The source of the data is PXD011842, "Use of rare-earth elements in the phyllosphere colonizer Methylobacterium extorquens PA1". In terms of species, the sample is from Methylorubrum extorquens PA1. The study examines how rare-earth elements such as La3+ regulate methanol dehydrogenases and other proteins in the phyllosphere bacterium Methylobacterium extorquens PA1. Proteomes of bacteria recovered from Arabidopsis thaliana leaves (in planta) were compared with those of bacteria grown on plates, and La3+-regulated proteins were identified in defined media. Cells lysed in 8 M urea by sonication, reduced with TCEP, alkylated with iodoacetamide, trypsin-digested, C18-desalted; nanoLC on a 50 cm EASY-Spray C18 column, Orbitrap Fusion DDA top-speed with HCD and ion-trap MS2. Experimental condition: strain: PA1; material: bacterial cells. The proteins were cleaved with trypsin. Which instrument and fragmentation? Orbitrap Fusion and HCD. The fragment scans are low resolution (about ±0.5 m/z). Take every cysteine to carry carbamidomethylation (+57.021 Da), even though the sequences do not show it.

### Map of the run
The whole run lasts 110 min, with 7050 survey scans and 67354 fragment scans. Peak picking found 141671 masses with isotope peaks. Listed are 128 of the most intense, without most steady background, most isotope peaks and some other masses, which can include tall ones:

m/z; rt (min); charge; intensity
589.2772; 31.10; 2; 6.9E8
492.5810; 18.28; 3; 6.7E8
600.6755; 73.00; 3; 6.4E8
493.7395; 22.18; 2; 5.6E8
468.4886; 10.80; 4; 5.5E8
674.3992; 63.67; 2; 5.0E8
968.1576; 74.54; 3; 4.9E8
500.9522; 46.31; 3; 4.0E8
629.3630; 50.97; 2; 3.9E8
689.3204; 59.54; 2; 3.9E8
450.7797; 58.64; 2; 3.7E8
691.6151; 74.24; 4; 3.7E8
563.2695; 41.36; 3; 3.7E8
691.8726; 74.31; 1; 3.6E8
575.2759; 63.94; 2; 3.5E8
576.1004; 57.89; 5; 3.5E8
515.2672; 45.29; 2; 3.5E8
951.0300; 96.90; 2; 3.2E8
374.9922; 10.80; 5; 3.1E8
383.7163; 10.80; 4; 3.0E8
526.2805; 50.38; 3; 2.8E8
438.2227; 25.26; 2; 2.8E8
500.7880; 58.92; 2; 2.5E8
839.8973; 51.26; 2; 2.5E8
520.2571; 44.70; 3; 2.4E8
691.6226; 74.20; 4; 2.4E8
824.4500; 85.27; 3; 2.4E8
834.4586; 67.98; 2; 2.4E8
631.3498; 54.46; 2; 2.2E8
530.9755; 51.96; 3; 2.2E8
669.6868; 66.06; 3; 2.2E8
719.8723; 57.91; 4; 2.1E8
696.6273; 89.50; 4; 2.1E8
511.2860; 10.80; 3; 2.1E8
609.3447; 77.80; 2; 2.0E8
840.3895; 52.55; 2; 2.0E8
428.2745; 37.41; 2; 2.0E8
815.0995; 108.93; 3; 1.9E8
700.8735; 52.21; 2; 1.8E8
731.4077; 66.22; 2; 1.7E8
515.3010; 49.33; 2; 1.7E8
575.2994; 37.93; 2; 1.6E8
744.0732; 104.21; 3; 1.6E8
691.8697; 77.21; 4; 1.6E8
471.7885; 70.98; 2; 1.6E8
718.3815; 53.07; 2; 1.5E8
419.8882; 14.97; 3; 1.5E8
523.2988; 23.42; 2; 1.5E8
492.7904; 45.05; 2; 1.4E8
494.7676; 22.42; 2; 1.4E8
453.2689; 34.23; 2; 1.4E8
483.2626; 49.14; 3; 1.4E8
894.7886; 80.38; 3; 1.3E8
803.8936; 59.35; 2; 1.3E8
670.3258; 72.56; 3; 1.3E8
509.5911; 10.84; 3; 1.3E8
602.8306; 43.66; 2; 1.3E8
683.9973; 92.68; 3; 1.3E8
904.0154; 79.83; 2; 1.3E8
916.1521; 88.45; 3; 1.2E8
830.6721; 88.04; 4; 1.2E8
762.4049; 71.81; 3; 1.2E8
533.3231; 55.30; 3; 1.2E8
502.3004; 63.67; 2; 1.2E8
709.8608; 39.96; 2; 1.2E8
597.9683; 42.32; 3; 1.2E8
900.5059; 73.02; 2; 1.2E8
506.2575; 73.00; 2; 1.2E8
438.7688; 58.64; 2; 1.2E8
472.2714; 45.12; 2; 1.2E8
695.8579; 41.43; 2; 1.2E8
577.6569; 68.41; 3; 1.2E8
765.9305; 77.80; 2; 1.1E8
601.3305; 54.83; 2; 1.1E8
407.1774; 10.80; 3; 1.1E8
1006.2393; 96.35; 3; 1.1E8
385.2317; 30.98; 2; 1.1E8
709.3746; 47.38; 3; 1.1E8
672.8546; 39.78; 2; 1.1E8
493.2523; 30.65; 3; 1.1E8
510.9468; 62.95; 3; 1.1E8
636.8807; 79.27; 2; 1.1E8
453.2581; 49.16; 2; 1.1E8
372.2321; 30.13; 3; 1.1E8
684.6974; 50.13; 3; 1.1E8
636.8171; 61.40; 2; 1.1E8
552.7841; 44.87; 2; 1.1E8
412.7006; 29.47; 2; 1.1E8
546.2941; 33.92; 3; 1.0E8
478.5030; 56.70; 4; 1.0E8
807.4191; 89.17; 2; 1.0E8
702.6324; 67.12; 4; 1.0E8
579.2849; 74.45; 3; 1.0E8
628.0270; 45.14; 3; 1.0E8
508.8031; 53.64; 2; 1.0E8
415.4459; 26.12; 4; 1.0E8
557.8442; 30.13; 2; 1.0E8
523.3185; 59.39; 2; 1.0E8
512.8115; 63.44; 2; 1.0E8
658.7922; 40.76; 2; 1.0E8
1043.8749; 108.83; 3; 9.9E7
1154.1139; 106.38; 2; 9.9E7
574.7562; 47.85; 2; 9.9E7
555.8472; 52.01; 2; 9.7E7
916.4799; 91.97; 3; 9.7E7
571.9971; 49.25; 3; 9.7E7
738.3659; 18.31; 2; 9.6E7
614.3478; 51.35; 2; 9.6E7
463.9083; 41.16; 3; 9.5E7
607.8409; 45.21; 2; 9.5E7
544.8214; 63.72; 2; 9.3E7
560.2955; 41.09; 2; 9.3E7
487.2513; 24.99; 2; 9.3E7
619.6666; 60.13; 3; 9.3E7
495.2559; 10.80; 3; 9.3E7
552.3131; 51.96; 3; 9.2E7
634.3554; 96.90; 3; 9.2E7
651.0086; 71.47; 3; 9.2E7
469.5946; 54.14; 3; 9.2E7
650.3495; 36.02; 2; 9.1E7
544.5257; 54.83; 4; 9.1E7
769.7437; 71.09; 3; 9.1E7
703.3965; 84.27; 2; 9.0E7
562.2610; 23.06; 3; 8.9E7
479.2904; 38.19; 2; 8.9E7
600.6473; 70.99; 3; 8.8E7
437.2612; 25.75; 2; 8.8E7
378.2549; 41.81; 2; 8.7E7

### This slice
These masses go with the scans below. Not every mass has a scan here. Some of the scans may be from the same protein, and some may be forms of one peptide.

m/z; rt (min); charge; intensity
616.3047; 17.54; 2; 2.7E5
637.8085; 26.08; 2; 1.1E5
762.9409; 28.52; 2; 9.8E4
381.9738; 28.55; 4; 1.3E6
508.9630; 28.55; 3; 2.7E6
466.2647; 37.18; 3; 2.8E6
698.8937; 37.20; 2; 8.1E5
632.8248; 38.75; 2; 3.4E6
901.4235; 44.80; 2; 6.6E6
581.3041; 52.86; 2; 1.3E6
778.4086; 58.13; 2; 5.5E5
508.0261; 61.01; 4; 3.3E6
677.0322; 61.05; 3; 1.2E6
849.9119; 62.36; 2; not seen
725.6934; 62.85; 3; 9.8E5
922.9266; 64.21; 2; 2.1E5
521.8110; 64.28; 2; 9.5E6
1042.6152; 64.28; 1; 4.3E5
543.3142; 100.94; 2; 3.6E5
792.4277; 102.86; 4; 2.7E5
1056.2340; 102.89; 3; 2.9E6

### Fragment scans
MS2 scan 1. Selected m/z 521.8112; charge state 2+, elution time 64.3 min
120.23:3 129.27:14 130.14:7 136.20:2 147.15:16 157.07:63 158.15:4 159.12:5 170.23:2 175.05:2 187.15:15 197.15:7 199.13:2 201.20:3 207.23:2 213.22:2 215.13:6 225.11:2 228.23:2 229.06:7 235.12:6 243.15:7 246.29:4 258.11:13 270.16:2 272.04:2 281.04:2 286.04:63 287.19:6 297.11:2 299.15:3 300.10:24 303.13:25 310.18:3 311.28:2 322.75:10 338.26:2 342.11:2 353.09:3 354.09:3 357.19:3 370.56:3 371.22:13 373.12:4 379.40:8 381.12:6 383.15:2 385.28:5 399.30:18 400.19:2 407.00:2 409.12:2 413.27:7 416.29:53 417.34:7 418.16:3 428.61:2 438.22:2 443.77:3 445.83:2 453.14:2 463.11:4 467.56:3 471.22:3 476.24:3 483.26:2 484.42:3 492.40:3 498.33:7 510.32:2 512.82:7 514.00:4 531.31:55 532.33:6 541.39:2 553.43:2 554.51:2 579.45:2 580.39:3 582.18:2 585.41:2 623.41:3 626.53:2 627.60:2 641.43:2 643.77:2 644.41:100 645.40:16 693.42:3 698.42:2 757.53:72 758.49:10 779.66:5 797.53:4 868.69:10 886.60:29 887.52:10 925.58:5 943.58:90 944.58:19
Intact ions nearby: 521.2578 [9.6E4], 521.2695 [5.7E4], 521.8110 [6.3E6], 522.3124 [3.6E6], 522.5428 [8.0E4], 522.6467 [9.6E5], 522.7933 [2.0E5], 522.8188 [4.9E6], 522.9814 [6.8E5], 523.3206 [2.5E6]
Hits:
#1 VGELIDLGVK	very strong
Labelled peaks: 147.15 = y1; 157.07 = b2; 246.29 = y2; 258.11 = a3; 286.04 = b3; 303.13 = y3; 322.75 = y6^2+; 371.22 = a4; 399.30 = b4 or y4-17; 416.29 = y4; 417.34 = y4 M+1; 531.31 = y5; 532.33 = y5 M+1; 644.41 = y6; 645.40 = y6 M+1; 757.53 = y7; 758.49 = y7 M+1; 797.53 = b8; 886.60 = y8; 887.52 = y8 M+1; 925.58 = y9-18; 943.58 = y9; 944.58 = y9 M+1

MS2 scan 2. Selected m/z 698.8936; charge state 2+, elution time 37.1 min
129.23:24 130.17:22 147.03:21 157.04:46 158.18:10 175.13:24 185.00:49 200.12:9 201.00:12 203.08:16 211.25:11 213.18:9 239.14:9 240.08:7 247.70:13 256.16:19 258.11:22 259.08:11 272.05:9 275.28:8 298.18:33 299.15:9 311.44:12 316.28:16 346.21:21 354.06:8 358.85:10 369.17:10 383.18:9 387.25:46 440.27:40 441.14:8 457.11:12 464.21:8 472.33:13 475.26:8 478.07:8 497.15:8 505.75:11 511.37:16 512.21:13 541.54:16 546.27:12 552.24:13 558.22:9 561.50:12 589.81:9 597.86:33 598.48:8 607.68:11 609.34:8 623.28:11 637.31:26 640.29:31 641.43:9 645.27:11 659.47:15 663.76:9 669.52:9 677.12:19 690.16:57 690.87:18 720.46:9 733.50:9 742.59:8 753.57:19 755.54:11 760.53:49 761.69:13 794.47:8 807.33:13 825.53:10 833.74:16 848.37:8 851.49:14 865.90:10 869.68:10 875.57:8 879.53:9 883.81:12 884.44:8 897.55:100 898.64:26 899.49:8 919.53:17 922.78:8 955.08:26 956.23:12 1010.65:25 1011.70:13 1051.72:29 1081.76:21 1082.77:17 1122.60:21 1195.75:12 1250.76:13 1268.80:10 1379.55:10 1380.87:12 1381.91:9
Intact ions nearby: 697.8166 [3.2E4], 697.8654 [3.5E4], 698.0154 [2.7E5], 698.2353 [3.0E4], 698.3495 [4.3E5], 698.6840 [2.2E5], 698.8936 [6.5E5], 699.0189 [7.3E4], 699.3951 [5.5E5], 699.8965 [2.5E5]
Hits:
#1 TTLALHTIAEAQK	very strong
Labelled peaks: 147.03 = y1; 175.13 = a2; 185.00 = b2-18; 203.08 = b2; 275.28 = y2; 298.18 = b3-18; 316.28 = b3; 346.21 = y3; 369.17 = b4-18; 387.25 = b4; 440.27 = y8-18^2+; 472.33 = a5; 475.26 = y4; 541.54 = y10^2+; 546.27 = y5; 597.86 = y11^2+; 609.34 = a6; 637.31 = b6; 659.47 = y6; 690.16 = precursor-18^2+; 720.46 = b7-18; 742.59 = y7-18; 760.53 = y7; 761.69 = y7 M+1; 851.49 = b8; 879.53 = y8-18; 897.55 = y8; 898.64 = y8 M+1; 1010.65 = y9; 1011.70 = y9 M+1; 1051.72 = b10; 1081.76 = y10; 1082.77 = y10 M+1; 1122.60 = b11; 1250.76 = b12

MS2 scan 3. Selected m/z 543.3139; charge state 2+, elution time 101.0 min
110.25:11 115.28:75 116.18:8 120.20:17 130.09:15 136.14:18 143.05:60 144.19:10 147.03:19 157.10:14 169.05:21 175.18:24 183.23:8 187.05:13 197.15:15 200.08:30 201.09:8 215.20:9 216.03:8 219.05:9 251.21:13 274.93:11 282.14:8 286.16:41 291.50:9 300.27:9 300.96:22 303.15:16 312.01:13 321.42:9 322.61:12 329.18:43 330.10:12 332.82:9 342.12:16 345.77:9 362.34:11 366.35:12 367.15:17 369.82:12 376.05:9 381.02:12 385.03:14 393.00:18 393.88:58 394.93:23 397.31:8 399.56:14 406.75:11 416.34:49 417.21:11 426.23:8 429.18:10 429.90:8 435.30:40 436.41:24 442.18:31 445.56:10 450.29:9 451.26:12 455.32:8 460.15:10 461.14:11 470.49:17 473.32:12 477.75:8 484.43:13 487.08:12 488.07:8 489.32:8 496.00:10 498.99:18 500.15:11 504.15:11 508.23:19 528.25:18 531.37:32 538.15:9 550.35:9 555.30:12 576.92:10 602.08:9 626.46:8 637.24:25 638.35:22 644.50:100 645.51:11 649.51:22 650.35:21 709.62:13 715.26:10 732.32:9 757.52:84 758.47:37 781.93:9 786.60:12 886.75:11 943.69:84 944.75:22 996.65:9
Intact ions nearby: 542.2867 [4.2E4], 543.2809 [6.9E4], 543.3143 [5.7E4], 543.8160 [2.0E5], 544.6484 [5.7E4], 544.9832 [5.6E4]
Compared with scan 1, this peptide measures about 43.01 Da heavier. Shared peaks include that scan's y1, y3, y4, y5, y6, y7, y8 and y9. Moved by the same mass: scan 1's b2 to 200.08, b3 to 329.18.
Hits:
#1 (carb)-VGELIDLGVK	strong
Labelled peaks: 115.28 = a1; 143.05 = b1; 147.03 = y1; 200.08 = b2; 303.15 = y3; 329.18 = b3; 416.34 = y4; 417.21 = y4 M+1; 442.18 = b4; 531.37 = y5; 555.30 = b5; 626.46 = y6-18; 644.50 = y6; 645.51 = y6 M+1; 757.52 = y7; 758.47 = y7 M+1; 886.75 = y8; 943.69 = y9; 944.75 = y9 M+1

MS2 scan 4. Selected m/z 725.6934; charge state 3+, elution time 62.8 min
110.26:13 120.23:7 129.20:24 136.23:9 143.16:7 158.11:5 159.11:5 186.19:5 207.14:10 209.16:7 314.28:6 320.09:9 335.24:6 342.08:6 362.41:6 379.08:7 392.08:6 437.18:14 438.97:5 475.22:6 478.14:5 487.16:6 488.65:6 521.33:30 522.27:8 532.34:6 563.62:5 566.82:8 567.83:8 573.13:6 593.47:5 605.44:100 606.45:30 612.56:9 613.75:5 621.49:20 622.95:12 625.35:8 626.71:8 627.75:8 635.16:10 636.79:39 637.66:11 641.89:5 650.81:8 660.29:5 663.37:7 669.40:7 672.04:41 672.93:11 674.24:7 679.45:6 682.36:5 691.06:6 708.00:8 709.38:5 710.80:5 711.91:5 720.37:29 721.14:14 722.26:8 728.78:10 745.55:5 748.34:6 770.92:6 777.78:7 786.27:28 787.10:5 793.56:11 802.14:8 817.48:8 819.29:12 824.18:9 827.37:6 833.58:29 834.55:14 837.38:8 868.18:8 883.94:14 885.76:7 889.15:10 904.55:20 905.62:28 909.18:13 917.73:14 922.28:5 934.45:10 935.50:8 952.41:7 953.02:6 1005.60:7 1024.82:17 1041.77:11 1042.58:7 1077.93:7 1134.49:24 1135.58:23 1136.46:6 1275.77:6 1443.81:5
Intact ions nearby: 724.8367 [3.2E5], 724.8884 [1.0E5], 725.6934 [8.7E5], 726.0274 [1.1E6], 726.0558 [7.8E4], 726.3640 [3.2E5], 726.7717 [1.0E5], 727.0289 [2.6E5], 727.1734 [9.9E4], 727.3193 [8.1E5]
Hits:
#1 KGGVCAFVDAEHALDPVYAR	very strong
Labelled peaks: 110.26 = immonium H; 120.23 = immonium F; 136.23 = immonium Y; 186.19 = b2; 521.33 = y9^2+; 567.83 = b11^2+; 605.44 = y5; 606.45 = y5 M+1; 621.49 = y11^2+; 636.79 = b12^2+; 672.04 = b13^2+; 720.37 = y6 or b7; 728.78 = y13^2+ or b14^2+; 786.27 = b15^2+; 802.14 = y14^2+; 819.29 = b8; 833.58 = y7; 837.38 = y15^2+; 883.94 = b17^2+; 904.55 = y8; 917.73 = y16^2+; 934.45 = b9; 1005.60 = b10; 1041.77 = y9; 1042.58 = y9 M+1; 1134.49 = b11

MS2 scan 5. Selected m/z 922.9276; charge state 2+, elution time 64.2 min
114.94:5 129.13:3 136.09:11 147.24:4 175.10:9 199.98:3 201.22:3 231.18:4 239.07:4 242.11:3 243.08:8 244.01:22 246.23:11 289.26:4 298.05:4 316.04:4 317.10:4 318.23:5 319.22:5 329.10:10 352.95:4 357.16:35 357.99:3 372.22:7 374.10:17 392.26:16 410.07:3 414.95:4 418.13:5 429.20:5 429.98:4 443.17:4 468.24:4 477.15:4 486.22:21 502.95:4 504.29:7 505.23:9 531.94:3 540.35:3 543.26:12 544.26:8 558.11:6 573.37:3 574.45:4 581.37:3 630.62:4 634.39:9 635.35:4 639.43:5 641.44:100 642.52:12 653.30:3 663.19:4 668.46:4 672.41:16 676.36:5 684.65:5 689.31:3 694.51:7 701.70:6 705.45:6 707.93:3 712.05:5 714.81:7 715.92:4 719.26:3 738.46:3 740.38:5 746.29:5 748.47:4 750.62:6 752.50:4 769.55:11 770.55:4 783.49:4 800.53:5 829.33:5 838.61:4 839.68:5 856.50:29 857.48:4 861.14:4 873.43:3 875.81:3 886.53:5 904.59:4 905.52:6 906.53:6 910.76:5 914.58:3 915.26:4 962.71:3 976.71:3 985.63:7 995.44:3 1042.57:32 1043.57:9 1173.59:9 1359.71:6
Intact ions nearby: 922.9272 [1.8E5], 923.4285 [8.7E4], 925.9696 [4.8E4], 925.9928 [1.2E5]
Hits:
#1 (carb)-AEIEGEMGESQPGLQAR	strong
Labelled peaks: 175.10 = y1; 244.01 = b2; 246.23 = y2; 329.10 = a3; 357.16 = b3; 357.99 = b3 M+1; 374.10 = y3; 468.24 = b4-18; 486.22 = b4; 543.26 = b5; 641.44 = y6; 642.52 = y6 M+1; 672.41 = b6; 752.50 = y7-17; 769.55 = y7; 770.55 = y7 M+1; 856.50 = y8; 857.48 = y8 M+1; 1042.57 = y10; 1043.57 = y10 M+1; 1173.59 = y11; 1359.71 = y13

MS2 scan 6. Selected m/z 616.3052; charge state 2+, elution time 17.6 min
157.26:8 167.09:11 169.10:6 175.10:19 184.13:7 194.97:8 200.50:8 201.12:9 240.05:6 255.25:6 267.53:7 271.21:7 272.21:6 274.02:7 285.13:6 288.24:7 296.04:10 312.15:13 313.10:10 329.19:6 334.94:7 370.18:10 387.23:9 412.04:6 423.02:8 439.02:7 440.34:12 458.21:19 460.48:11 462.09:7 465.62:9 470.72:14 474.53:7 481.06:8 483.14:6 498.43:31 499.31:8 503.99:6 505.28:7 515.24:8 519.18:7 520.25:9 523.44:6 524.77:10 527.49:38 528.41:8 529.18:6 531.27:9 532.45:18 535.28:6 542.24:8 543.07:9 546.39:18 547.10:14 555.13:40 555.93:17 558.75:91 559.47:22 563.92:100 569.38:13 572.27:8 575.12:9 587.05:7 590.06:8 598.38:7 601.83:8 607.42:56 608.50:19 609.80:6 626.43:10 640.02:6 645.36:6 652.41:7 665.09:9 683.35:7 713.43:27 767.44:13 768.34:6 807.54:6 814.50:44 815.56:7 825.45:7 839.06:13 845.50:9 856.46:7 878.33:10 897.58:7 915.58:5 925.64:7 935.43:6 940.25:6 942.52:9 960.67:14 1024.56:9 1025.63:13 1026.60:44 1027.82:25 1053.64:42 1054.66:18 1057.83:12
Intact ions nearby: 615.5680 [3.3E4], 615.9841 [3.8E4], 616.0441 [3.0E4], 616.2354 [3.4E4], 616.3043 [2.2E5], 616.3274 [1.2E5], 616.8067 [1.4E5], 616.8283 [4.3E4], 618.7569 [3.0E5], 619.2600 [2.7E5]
Hits:
#1 DRDEAIGNSVR	very strong
Labelled peaks: 157.26 = y1-18; 175.10 = y1; 255.25 = b2-17; 370.18 = b3-17; 387.23 = b3; 481.06 = y9^2+; 498.43 = b4-18; 532.45 = y5; 558.75 = y10^2+; 569.38 = b5-18; 607.42 = precursor-18^2+; 645.36 = y6; 683.35 = b6-17; 845.50 = y8; 960.67 = y9

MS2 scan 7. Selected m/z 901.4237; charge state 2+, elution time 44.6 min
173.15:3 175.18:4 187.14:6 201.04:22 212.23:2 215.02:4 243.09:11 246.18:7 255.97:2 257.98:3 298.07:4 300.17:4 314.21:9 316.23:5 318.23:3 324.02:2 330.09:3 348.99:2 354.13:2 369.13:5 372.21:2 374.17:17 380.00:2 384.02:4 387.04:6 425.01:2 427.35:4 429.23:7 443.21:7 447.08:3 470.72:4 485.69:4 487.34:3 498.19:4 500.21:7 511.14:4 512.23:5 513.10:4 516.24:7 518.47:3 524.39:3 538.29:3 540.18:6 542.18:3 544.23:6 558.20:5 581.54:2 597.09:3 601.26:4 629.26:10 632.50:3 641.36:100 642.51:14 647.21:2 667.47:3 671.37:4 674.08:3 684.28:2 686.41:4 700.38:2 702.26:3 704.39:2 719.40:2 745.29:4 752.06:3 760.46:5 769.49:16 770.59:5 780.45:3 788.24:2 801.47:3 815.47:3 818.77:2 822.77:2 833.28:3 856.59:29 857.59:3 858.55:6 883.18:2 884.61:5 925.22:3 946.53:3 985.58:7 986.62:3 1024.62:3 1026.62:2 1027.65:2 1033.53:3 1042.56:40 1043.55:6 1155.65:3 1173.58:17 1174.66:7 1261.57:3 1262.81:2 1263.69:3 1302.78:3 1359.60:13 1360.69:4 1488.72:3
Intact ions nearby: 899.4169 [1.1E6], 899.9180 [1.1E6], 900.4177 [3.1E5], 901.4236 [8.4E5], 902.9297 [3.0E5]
Compared with scan 5, this peptide measures about 43.01 Da lighter. Recurring here: scan 5's y2, y3, y6, y7, y8, y10, y11 and y13. Shifted by that mass: that scan's b2 to 201.04, b3 to 314.21, b4 to 443.21, b5 to 500.21, b6 to 629.26.
Hits:
#1 AEIEGEMGESQPGLQAR	very strong
Labelled peaks: 173.15 = a2; 175.18 = y1; 201.04 = b2; 246.18 = y2; 314.21 = b3; 374.17 = y3; 443.21 = b4; 487.34 = y4; 500.21 = b5; 544.23 = y5; 601.26 = a6; 629.26 = b6; 641.36 = y6; 642.51 = y6 M+1; 760.46 = b7; 769.49 = y7; 770.59 = y7 M+1; 856.59 = y8; 857.59 = y8 M+1; 946.53 = b9; 985.58 = y9; 986.62 = y9 M+1; 1033.53 = b10; 1042.56 = y10; 1043.55 = y10 M+1; 1155.65 = y11-18; 1173.58 = y11; 1174.66 = y11 M+1; 1359.60 = y13; 1360.69 = y13 M+1; 1488.72 = y14

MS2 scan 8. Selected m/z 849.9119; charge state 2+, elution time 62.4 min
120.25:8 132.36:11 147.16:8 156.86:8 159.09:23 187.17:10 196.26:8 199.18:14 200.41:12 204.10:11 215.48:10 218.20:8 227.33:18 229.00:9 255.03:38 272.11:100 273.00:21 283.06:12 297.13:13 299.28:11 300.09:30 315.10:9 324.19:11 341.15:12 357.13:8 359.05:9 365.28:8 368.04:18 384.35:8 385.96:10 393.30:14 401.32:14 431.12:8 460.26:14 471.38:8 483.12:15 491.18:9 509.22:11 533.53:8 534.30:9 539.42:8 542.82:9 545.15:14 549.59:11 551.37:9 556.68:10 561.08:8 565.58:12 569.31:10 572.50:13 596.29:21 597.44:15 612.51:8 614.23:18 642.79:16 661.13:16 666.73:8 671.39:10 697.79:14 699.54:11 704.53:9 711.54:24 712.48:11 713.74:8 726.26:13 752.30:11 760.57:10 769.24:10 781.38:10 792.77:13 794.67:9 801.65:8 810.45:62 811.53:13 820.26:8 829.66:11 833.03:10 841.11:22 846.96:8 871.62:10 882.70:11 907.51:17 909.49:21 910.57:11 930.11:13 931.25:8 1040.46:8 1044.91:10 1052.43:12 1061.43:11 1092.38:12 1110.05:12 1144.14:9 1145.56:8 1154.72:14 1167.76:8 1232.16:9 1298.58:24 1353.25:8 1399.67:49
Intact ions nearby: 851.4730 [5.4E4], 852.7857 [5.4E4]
Hits:
#1 WITGSNMVVDGGYTAK	very strong
Labelled peaks: 147.16 = y1; 218.20 = y2; 272.11 = a2; 300.09 = b2; 401.32 = b3; 539.42 = y5; 545.15 = b5; 596.29 = y6; 711.54 = y7; 712.48 = y7 M+1; 810.45 = y8; 811.53 = y8 M+1; 841.11 = precursor-18^2+; 909.49 = y9; 910.57 = y9 M+1; 1040.46 = y10; 1154.72 = y11; 1298.58 = y13; 1399.67 = y14

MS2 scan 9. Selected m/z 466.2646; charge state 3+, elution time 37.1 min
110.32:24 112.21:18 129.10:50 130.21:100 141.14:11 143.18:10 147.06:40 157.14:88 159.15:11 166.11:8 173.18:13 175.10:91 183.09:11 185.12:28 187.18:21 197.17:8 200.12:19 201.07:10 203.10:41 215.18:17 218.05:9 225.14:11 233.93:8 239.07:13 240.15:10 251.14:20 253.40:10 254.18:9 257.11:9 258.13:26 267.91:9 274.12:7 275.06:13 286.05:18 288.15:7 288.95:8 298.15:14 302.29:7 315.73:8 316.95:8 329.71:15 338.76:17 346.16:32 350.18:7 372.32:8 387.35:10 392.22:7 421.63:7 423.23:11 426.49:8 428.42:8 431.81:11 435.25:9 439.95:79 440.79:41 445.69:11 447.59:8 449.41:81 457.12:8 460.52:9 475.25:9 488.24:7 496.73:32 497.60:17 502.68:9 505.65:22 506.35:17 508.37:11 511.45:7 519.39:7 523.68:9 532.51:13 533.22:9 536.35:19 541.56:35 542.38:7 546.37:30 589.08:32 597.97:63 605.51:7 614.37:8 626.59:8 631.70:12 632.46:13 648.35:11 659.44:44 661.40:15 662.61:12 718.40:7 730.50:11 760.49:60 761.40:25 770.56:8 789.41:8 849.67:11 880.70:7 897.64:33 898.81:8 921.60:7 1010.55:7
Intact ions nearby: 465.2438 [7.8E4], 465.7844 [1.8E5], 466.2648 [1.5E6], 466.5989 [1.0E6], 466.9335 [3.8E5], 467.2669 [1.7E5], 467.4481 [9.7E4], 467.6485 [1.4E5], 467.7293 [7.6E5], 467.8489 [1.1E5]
Same neutral mass as scan 2, in a different charge state and at about the same time. Shared peaks include that scan's y4, y5, y6, y7, y8, y9, y10^2+ and y11^2+.
Hits:
#1 TTLALHTIAEAQK	very strong
Labelled peaks: 110.32 = immonium H; 129.10 = y1-18; 147.06 = y1; 175.10 = a2; 185.12 = b2-18; 203.10 = b2; 275.06 = y2; 288.15 = a3; 298.15 = b3-18; 346.16 = y3; 387.35 = b4; 426.49 = b8^2+; 449.41 = y8^2+; 460.52 = precursor-18^3+; 475.25 = y4; 541.56 = y10^2+; 546.37 = y5; 597.97 = y11^2+; 648.35 = y12^2+; 659.44 = y6; 760.49 = y7; 761.40 = y7 M+1; 897.64 = y8; 898.81 = y8 M+1; 1010.55 = y9

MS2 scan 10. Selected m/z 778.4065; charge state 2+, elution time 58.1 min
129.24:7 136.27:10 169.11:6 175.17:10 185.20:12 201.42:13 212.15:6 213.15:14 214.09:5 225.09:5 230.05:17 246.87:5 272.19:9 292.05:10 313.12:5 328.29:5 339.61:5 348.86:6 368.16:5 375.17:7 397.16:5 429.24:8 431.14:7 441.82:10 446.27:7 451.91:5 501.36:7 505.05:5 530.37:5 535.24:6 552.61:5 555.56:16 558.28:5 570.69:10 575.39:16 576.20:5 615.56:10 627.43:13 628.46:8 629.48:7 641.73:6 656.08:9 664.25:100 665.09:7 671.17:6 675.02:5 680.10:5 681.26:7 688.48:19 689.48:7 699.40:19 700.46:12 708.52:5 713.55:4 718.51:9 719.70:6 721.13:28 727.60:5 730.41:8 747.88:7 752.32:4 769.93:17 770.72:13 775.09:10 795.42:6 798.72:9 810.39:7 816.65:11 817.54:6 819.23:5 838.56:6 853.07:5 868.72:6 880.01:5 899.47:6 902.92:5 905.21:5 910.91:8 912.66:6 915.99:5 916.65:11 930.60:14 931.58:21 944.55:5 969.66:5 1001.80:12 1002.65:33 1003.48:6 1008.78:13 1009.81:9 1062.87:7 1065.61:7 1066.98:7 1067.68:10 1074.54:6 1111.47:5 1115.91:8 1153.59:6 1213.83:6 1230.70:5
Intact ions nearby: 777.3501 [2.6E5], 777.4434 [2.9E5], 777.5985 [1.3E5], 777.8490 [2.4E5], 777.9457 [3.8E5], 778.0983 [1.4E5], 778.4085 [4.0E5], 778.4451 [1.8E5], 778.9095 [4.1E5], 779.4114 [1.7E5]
Hits:
#1 DNPDIANKIEASIR	very strong
Labelled peaks: 175.17 = y1; 212.15 = b2-18; 213.15 = b2-17; 230.05 = b2; 375.17 = y3; 429.24 = y4-17; 446.27 = y4; 575.39 = y5; 576.20 = y5 M+1; 615.56 = y11^2+; 664.25 = y12^2+; 688.48 = y6; 689.48 = y6 M+1; 721.13 = y13^2+; 816.65 = y7; 817.54 = y7 M+1; 912.66 = y8-18; 930.60 = y8; 1001.80 = y9

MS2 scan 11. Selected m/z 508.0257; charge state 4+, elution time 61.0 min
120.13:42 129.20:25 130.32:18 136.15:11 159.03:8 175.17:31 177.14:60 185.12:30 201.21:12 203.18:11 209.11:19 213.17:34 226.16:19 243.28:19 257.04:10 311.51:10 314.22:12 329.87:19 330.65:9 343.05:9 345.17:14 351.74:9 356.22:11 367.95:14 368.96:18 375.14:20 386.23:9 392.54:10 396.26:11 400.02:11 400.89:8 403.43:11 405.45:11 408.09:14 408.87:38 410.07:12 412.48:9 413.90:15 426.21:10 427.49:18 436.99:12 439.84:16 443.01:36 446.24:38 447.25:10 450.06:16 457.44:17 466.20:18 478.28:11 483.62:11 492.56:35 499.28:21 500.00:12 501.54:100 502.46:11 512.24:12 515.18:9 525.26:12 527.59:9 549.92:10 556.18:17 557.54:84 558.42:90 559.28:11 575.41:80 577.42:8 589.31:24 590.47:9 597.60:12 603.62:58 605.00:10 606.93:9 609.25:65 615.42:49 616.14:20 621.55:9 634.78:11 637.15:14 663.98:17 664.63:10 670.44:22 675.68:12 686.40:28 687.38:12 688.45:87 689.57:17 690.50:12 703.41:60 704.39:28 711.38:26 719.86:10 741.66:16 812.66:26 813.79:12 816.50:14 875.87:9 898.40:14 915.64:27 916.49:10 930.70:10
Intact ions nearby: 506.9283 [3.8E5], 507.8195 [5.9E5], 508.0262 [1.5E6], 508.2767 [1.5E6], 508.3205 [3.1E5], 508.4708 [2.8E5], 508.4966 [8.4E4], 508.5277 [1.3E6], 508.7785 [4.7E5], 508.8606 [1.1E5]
Against scan 10, the neutral mass is about 473.28 Da heavier. The peaks in common include that scan's y1, y4, y5, y6, y7, y11^2+ and y12^2+. Moved by the same mass: that scan's b2 to 703.41 (b6 here).
Hits:
#1 GFLRDNPDIANKIEASIR	very strong
Labelled peaks: 120.13 = immonium F; 175.17 = y1; 177.14 = a2; 408.87 = y7^2+; 443.01 = y12^3+; 446.24 = y4; 447.25 = y4 M+1; 501.54 = y9^2+; 575.41 = y5; 589.31 = b5; 590.47 = b5 M+1; 609.25 = y16^3+; 615.42 = y11^2+; 663.98 = y12^2+; 670.44 = y6-18; 686.40 = b6-17; 687.38 = b6-17 M+1; 688.45 = y6; 689.57 = y6 M+1; 703.41 = b6; 704.39 = b6 M+1; 816.50 = y7

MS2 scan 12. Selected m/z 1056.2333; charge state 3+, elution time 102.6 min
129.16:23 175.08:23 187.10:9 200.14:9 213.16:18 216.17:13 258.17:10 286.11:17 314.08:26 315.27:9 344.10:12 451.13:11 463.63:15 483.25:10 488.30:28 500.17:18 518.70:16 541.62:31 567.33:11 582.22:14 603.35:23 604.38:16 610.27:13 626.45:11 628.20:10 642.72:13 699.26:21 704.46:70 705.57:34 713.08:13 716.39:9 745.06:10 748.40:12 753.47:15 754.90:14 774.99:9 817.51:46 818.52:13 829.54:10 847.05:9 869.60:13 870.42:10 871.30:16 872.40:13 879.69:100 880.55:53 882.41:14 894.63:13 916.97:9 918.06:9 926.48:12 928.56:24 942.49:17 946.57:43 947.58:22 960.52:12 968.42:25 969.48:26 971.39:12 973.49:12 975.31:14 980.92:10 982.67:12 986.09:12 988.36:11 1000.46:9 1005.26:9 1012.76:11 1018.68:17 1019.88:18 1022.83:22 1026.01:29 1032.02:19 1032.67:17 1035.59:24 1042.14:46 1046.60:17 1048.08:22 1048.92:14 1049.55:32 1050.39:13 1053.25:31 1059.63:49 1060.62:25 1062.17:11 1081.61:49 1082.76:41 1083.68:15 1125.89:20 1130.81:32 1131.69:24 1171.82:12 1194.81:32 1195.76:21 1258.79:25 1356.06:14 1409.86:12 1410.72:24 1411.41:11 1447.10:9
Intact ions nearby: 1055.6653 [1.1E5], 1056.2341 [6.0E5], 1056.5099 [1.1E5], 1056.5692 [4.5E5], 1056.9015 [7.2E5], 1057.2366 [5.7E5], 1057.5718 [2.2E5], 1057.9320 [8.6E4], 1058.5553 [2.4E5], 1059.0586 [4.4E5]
Hits:
#1 KLGVNLDDLLISQPDTGEQALEITDTLVR	very strong
Labelled peaks: 175.08 = y1; 488.30 = y4; 541.62 = b10^2+; 603.35 = y5; 704.46 = y6; 705.57 = y6 M+1; 817.51 = y7; 818.52 = y7 M+1; 879.69 = y16^2+; 928.56 = y8-18; 946.57 = y8; 947.58 = y8 M+1; 968.42 = b9; 1059.63 = y9; 1060.62 = y9 M+1; 1081.61 = b10; 1082.76 = b10 M+1; 1130.81 = y10; 1131.69 = y10 M+1; 1194.81 = b11; 1195.76 = b11 M+1; 1258.79 = y11; 1409.86 = b13

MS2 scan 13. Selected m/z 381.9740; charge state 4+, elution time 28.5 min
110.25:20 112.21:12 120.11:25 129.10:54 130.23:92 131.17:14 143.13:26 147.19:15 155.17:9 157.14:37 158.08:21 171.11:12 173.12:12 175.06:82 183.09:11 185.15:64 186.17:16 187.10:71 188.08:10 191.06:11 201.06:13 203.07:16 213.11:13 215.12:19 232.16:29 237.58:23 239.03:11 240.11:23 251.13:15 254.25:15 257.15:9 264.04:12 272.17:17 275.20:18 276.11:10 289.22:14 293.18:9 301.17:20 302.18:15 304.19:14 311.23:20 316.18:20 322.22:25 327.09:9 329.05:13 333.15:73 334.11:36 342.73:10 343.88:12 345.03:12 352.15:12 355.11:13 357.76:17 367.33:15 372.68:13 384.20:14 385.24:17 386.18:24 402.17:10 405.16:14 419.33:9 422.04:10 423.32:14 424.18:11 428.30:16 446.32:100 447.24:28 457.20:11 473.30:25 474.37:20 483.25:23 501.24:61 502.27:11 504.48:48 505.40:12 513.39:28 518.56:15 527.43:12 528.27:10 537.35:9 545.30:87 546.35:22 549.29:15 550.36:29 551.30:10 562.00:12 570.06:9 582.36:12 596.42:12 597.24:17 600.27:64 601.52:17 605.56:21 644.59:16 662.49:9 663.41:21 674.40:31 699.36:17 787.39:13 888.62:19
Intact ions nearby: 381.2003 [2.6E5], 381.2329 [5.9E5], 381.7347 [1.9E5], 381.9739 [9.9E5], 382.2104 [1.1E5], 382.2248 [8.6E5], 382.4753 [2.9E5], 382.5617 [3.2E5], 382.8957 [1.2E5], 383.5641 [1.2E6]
Relative to scan 2, the neutral mass is about 128.09 Da heavier. Shared peaks include scan 2's b2, b3 and y1. Moved by the same mass, divided by the ion's charge: scan 2's y5 to 674.40 (y6 here), y6 to 787.39 (y7 here), y7 to 888.62 (y8 here), y10^2+ to 605.56 (y11^2+ here).
Hits:
#1 TTLALHTIAEAQKK	very strong
Labelled peaks: 110.25 = immonium H; 129.10 = y1-18; 147.19 = y1; 175.06 = a2; 203.07 = b2; 275.20 = y2; 316.18 = b3; 513.39 = y9^2+; 562.00 = b11^2+; 570.06 = y10^2+; 605.56 = y11^2+; 674.40 = y6; 787.39 = y7; 888.62 = y8

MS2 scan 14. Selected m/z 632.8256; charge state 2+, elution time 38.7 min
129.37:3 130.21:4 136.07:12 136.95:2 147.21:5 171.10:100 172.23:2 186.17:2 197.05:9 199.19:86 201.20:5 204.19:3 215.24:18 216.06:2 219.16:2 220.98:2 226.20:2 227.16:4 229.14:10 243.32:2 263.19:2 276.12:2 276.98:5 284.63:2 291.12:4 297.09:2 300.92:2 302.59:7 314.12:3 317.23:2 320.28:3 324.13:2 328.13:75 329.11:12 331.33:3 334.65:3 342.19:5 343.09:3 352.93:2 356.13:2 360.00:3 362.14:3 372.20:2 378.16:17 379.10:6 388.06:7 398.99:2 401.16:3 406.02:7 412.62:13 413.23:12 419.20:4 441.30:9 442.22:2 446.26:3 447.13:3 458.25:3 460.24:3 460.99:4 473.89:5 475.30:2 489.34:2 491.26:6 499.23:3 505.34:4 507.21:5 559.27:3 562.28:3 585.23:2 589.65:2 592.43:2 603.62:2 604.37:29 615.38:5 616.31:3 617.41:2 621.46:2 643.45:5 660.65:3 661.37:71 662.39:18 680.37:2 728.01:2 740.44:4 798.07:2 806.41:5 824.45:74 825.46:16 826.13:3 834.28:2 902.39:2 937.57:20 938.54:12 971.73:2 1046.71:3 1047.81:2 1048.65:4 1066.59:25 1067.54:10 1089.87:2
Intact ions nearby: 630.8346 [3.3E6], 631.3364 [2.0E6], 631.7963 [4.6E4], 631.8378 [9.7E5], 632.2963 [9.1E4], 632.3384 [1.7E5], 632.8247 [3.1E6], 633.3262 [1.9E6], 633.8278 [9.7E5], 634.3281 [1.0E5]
Hits:
#1 VVEIYGPESSGK	very strong
Labelled peaks: 130.21 = y1-17; 136.07 = immonium Y; 147.21 = y1; 171.10 = a2; 199.19 = b2; 204.19 = y2; 291.12 = y3; 328.13 = b3; 378.16 = y4; 379.10 = y4 M+1; 412.62 = y8^2+; 441.30 = b4; 442.22 = b4 M+1; 489.34 = y5-18; 507.21 = y5; 604.37 = y6 or b5; 661.37 = y7; 662.39 = y7 M+1; 740.44 = b7-18; 806.41 = y8-18; 824.45 = y8; 825.46 = y8 M+1; 937.57 = y9; 938.54 = y9 M+1; 1066.59 = y10; 1067.54 = y10 M+1

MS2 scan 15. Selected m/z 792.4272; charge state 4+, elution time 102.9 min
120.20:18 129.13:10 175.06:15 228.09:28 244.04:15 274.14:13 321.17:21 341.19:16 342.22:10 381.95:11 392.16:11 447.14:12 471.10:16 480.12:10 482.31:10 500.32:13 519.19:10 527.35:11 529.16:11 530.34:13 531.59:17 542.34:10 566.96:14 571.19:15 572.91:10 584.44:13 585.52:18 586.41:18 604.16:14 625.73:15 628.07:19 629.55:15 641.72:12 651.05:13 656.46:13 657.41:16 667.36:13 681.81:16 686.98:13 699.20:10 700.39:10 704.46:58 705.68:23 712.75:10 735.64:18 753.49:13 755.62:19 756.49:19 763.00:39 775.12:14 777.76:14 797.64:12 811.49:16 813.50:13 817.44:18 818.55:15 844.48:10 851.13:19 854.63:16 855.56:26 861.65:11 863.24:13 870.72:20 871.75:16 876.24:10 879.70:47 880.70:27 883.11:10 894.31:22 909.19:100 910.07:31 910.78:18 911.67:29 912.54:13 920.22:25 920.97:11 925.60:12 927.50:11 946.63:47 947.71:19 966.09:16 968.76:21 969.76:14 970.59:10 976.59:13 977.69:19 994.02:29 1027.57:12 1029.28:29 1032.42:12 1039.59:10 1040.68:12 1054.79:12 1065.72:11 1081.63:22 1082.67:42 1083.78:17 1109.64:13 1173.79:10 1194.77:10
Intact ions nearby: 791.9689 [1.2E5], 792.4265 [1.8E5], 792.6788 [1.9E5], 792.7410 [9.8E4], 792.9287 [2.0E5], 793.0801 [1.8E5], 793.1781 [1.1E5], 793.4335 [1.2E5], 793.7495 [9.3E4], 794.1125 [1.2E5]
The same neutral mass as scan 12, in a different charge state and at about the same time. Shared peaks include scan 12's b10, b11, y6, y8 and y16^2+.
Hits:
#1 KLGVNLDDLLISQPDTGEQALEITDTLVR	very strong
Labelled peaks: 704.46 = y6; 811.49 = b15^2+; 855.56 = b8; 879.70 = y16^2+; 946.63 = y8; 947.71 = y8 M+1; 1054.79 = b20^2+; 1081.63 = b10; 1194.77 = b11

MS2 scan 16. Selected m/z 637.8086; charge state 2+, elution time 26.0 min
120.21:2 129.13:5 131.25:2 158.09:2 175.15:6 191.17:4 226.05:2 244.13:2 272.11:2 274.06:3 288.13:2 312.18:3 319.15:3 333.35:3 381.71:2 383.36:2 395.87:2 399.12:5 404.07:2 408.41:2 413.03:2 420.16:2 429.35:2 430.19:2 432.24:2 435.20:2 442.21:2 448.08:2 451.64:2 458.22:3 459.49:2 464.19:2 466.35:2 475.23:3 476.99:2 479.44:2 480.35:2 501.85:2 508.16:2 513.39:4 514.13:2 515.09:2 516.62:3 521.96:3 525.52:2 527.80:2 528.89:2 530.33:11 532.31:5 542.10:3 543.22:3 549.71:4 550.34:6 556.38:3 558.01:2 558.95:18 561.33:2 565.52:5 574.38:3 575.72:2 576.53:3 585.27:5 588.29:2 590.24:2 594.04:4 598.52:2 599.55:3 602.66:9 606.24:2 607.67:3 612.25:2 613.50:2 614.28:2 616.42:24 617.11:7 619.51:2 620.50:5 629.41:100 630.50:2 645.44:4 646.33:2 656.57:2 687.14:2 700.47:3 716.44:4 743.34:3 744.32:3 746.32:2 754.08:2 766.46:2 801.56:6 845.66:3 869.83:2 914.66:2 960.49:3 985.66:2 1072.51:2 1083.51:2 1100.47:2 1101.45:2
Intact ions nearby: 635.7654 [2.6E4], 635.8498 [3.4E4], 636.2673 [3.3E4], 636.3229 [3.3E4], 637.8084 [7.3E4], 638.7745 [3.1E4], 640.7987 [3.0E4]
Against scan 6, this peptide measures about 43.01 Da heavier. Shared peaks include that scan's y1, y5, y6, y9 and y10^2+. Moved by the same mass: that scan's b3 to 430.19.
Hits:
#1 (carb)-DRDEAIGNSVR	moderate
Labelled peaks: 175.15 = y1; 430.19 = b3; 458.22 = y4-17; 475.23 = y4; 532.31 = y5; 558.95 = y10^2+; 645.44 = y6; 646.33 = y6 M+1; 716.44 = y7; 743.34 = b6; 960.49 = y9

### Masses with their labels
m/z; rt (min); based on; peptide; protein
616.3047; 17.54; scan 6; DRDEAIGNSVR; recA
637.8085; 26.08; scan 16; (carb)-DRDEAIGNSVR (uncertain); recA, if the peptide is right
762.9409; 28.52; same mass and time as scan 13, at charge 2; TTLALHTIAEAQKK; recA
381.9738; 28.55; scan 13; TTLALHTIAEAQKK; recA
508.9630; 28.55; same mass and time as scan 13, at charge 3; TTLALHTIAEAQKK; recA
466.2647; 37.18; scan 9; TTLALHTIAEAQK; recA
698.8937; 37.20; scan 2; TTLALHTIAEAQK; recA
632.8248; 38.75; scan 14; VVEIYGPESSGK; recA
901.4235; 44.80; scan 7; AEIEGEMGESQPGLQAR; recA
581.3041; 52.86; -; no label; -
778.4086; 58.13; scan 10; DNPDIANKIEASIR; recA
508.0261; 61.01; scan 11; GFLRDNPDIANKIEASIR; recA
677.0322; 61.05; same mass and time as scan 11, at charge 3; GFLRDNPDIANKIEASIR; recA
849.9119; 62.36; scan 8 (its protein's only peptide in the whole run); WITGSNMVVDGGYTAK; Short-chain dehydrogenase (A0A1S1PDA8) (rests on one peptide)
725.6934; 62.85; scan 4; KGGVCAFVDAEHALDPVYAR; recA
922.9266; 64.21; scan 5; (carb)-AEIEGEMGESQPGLQAR; recA
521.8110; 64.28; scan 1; VGELIDLGVK; recA
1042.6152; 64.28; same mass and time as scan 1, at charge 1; VGELIDLGVK; recA
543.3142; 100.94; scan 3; (carb)-VGELIDLGVK; recA
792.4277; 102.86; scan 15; KLGVNLDDLLISQPDTGEQALEITDTLVR; recA
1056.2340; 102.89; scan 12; KLGVNLDDLLISQPDTGEQALEITDTLVR; recA

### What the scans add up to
- Scans 1, 2, 3, 4, 5, 6, 7, 9, 10, 11, 12, 13, 14 and 15: 10 peptides of Protein RecA (recA, A0A1S1P431, Methylorubrum extorquens). These scans cover residues 77-150, 169-185, 249-259, 287-296 and 323-340 of its 366 residues. Scan 16 may belong here too.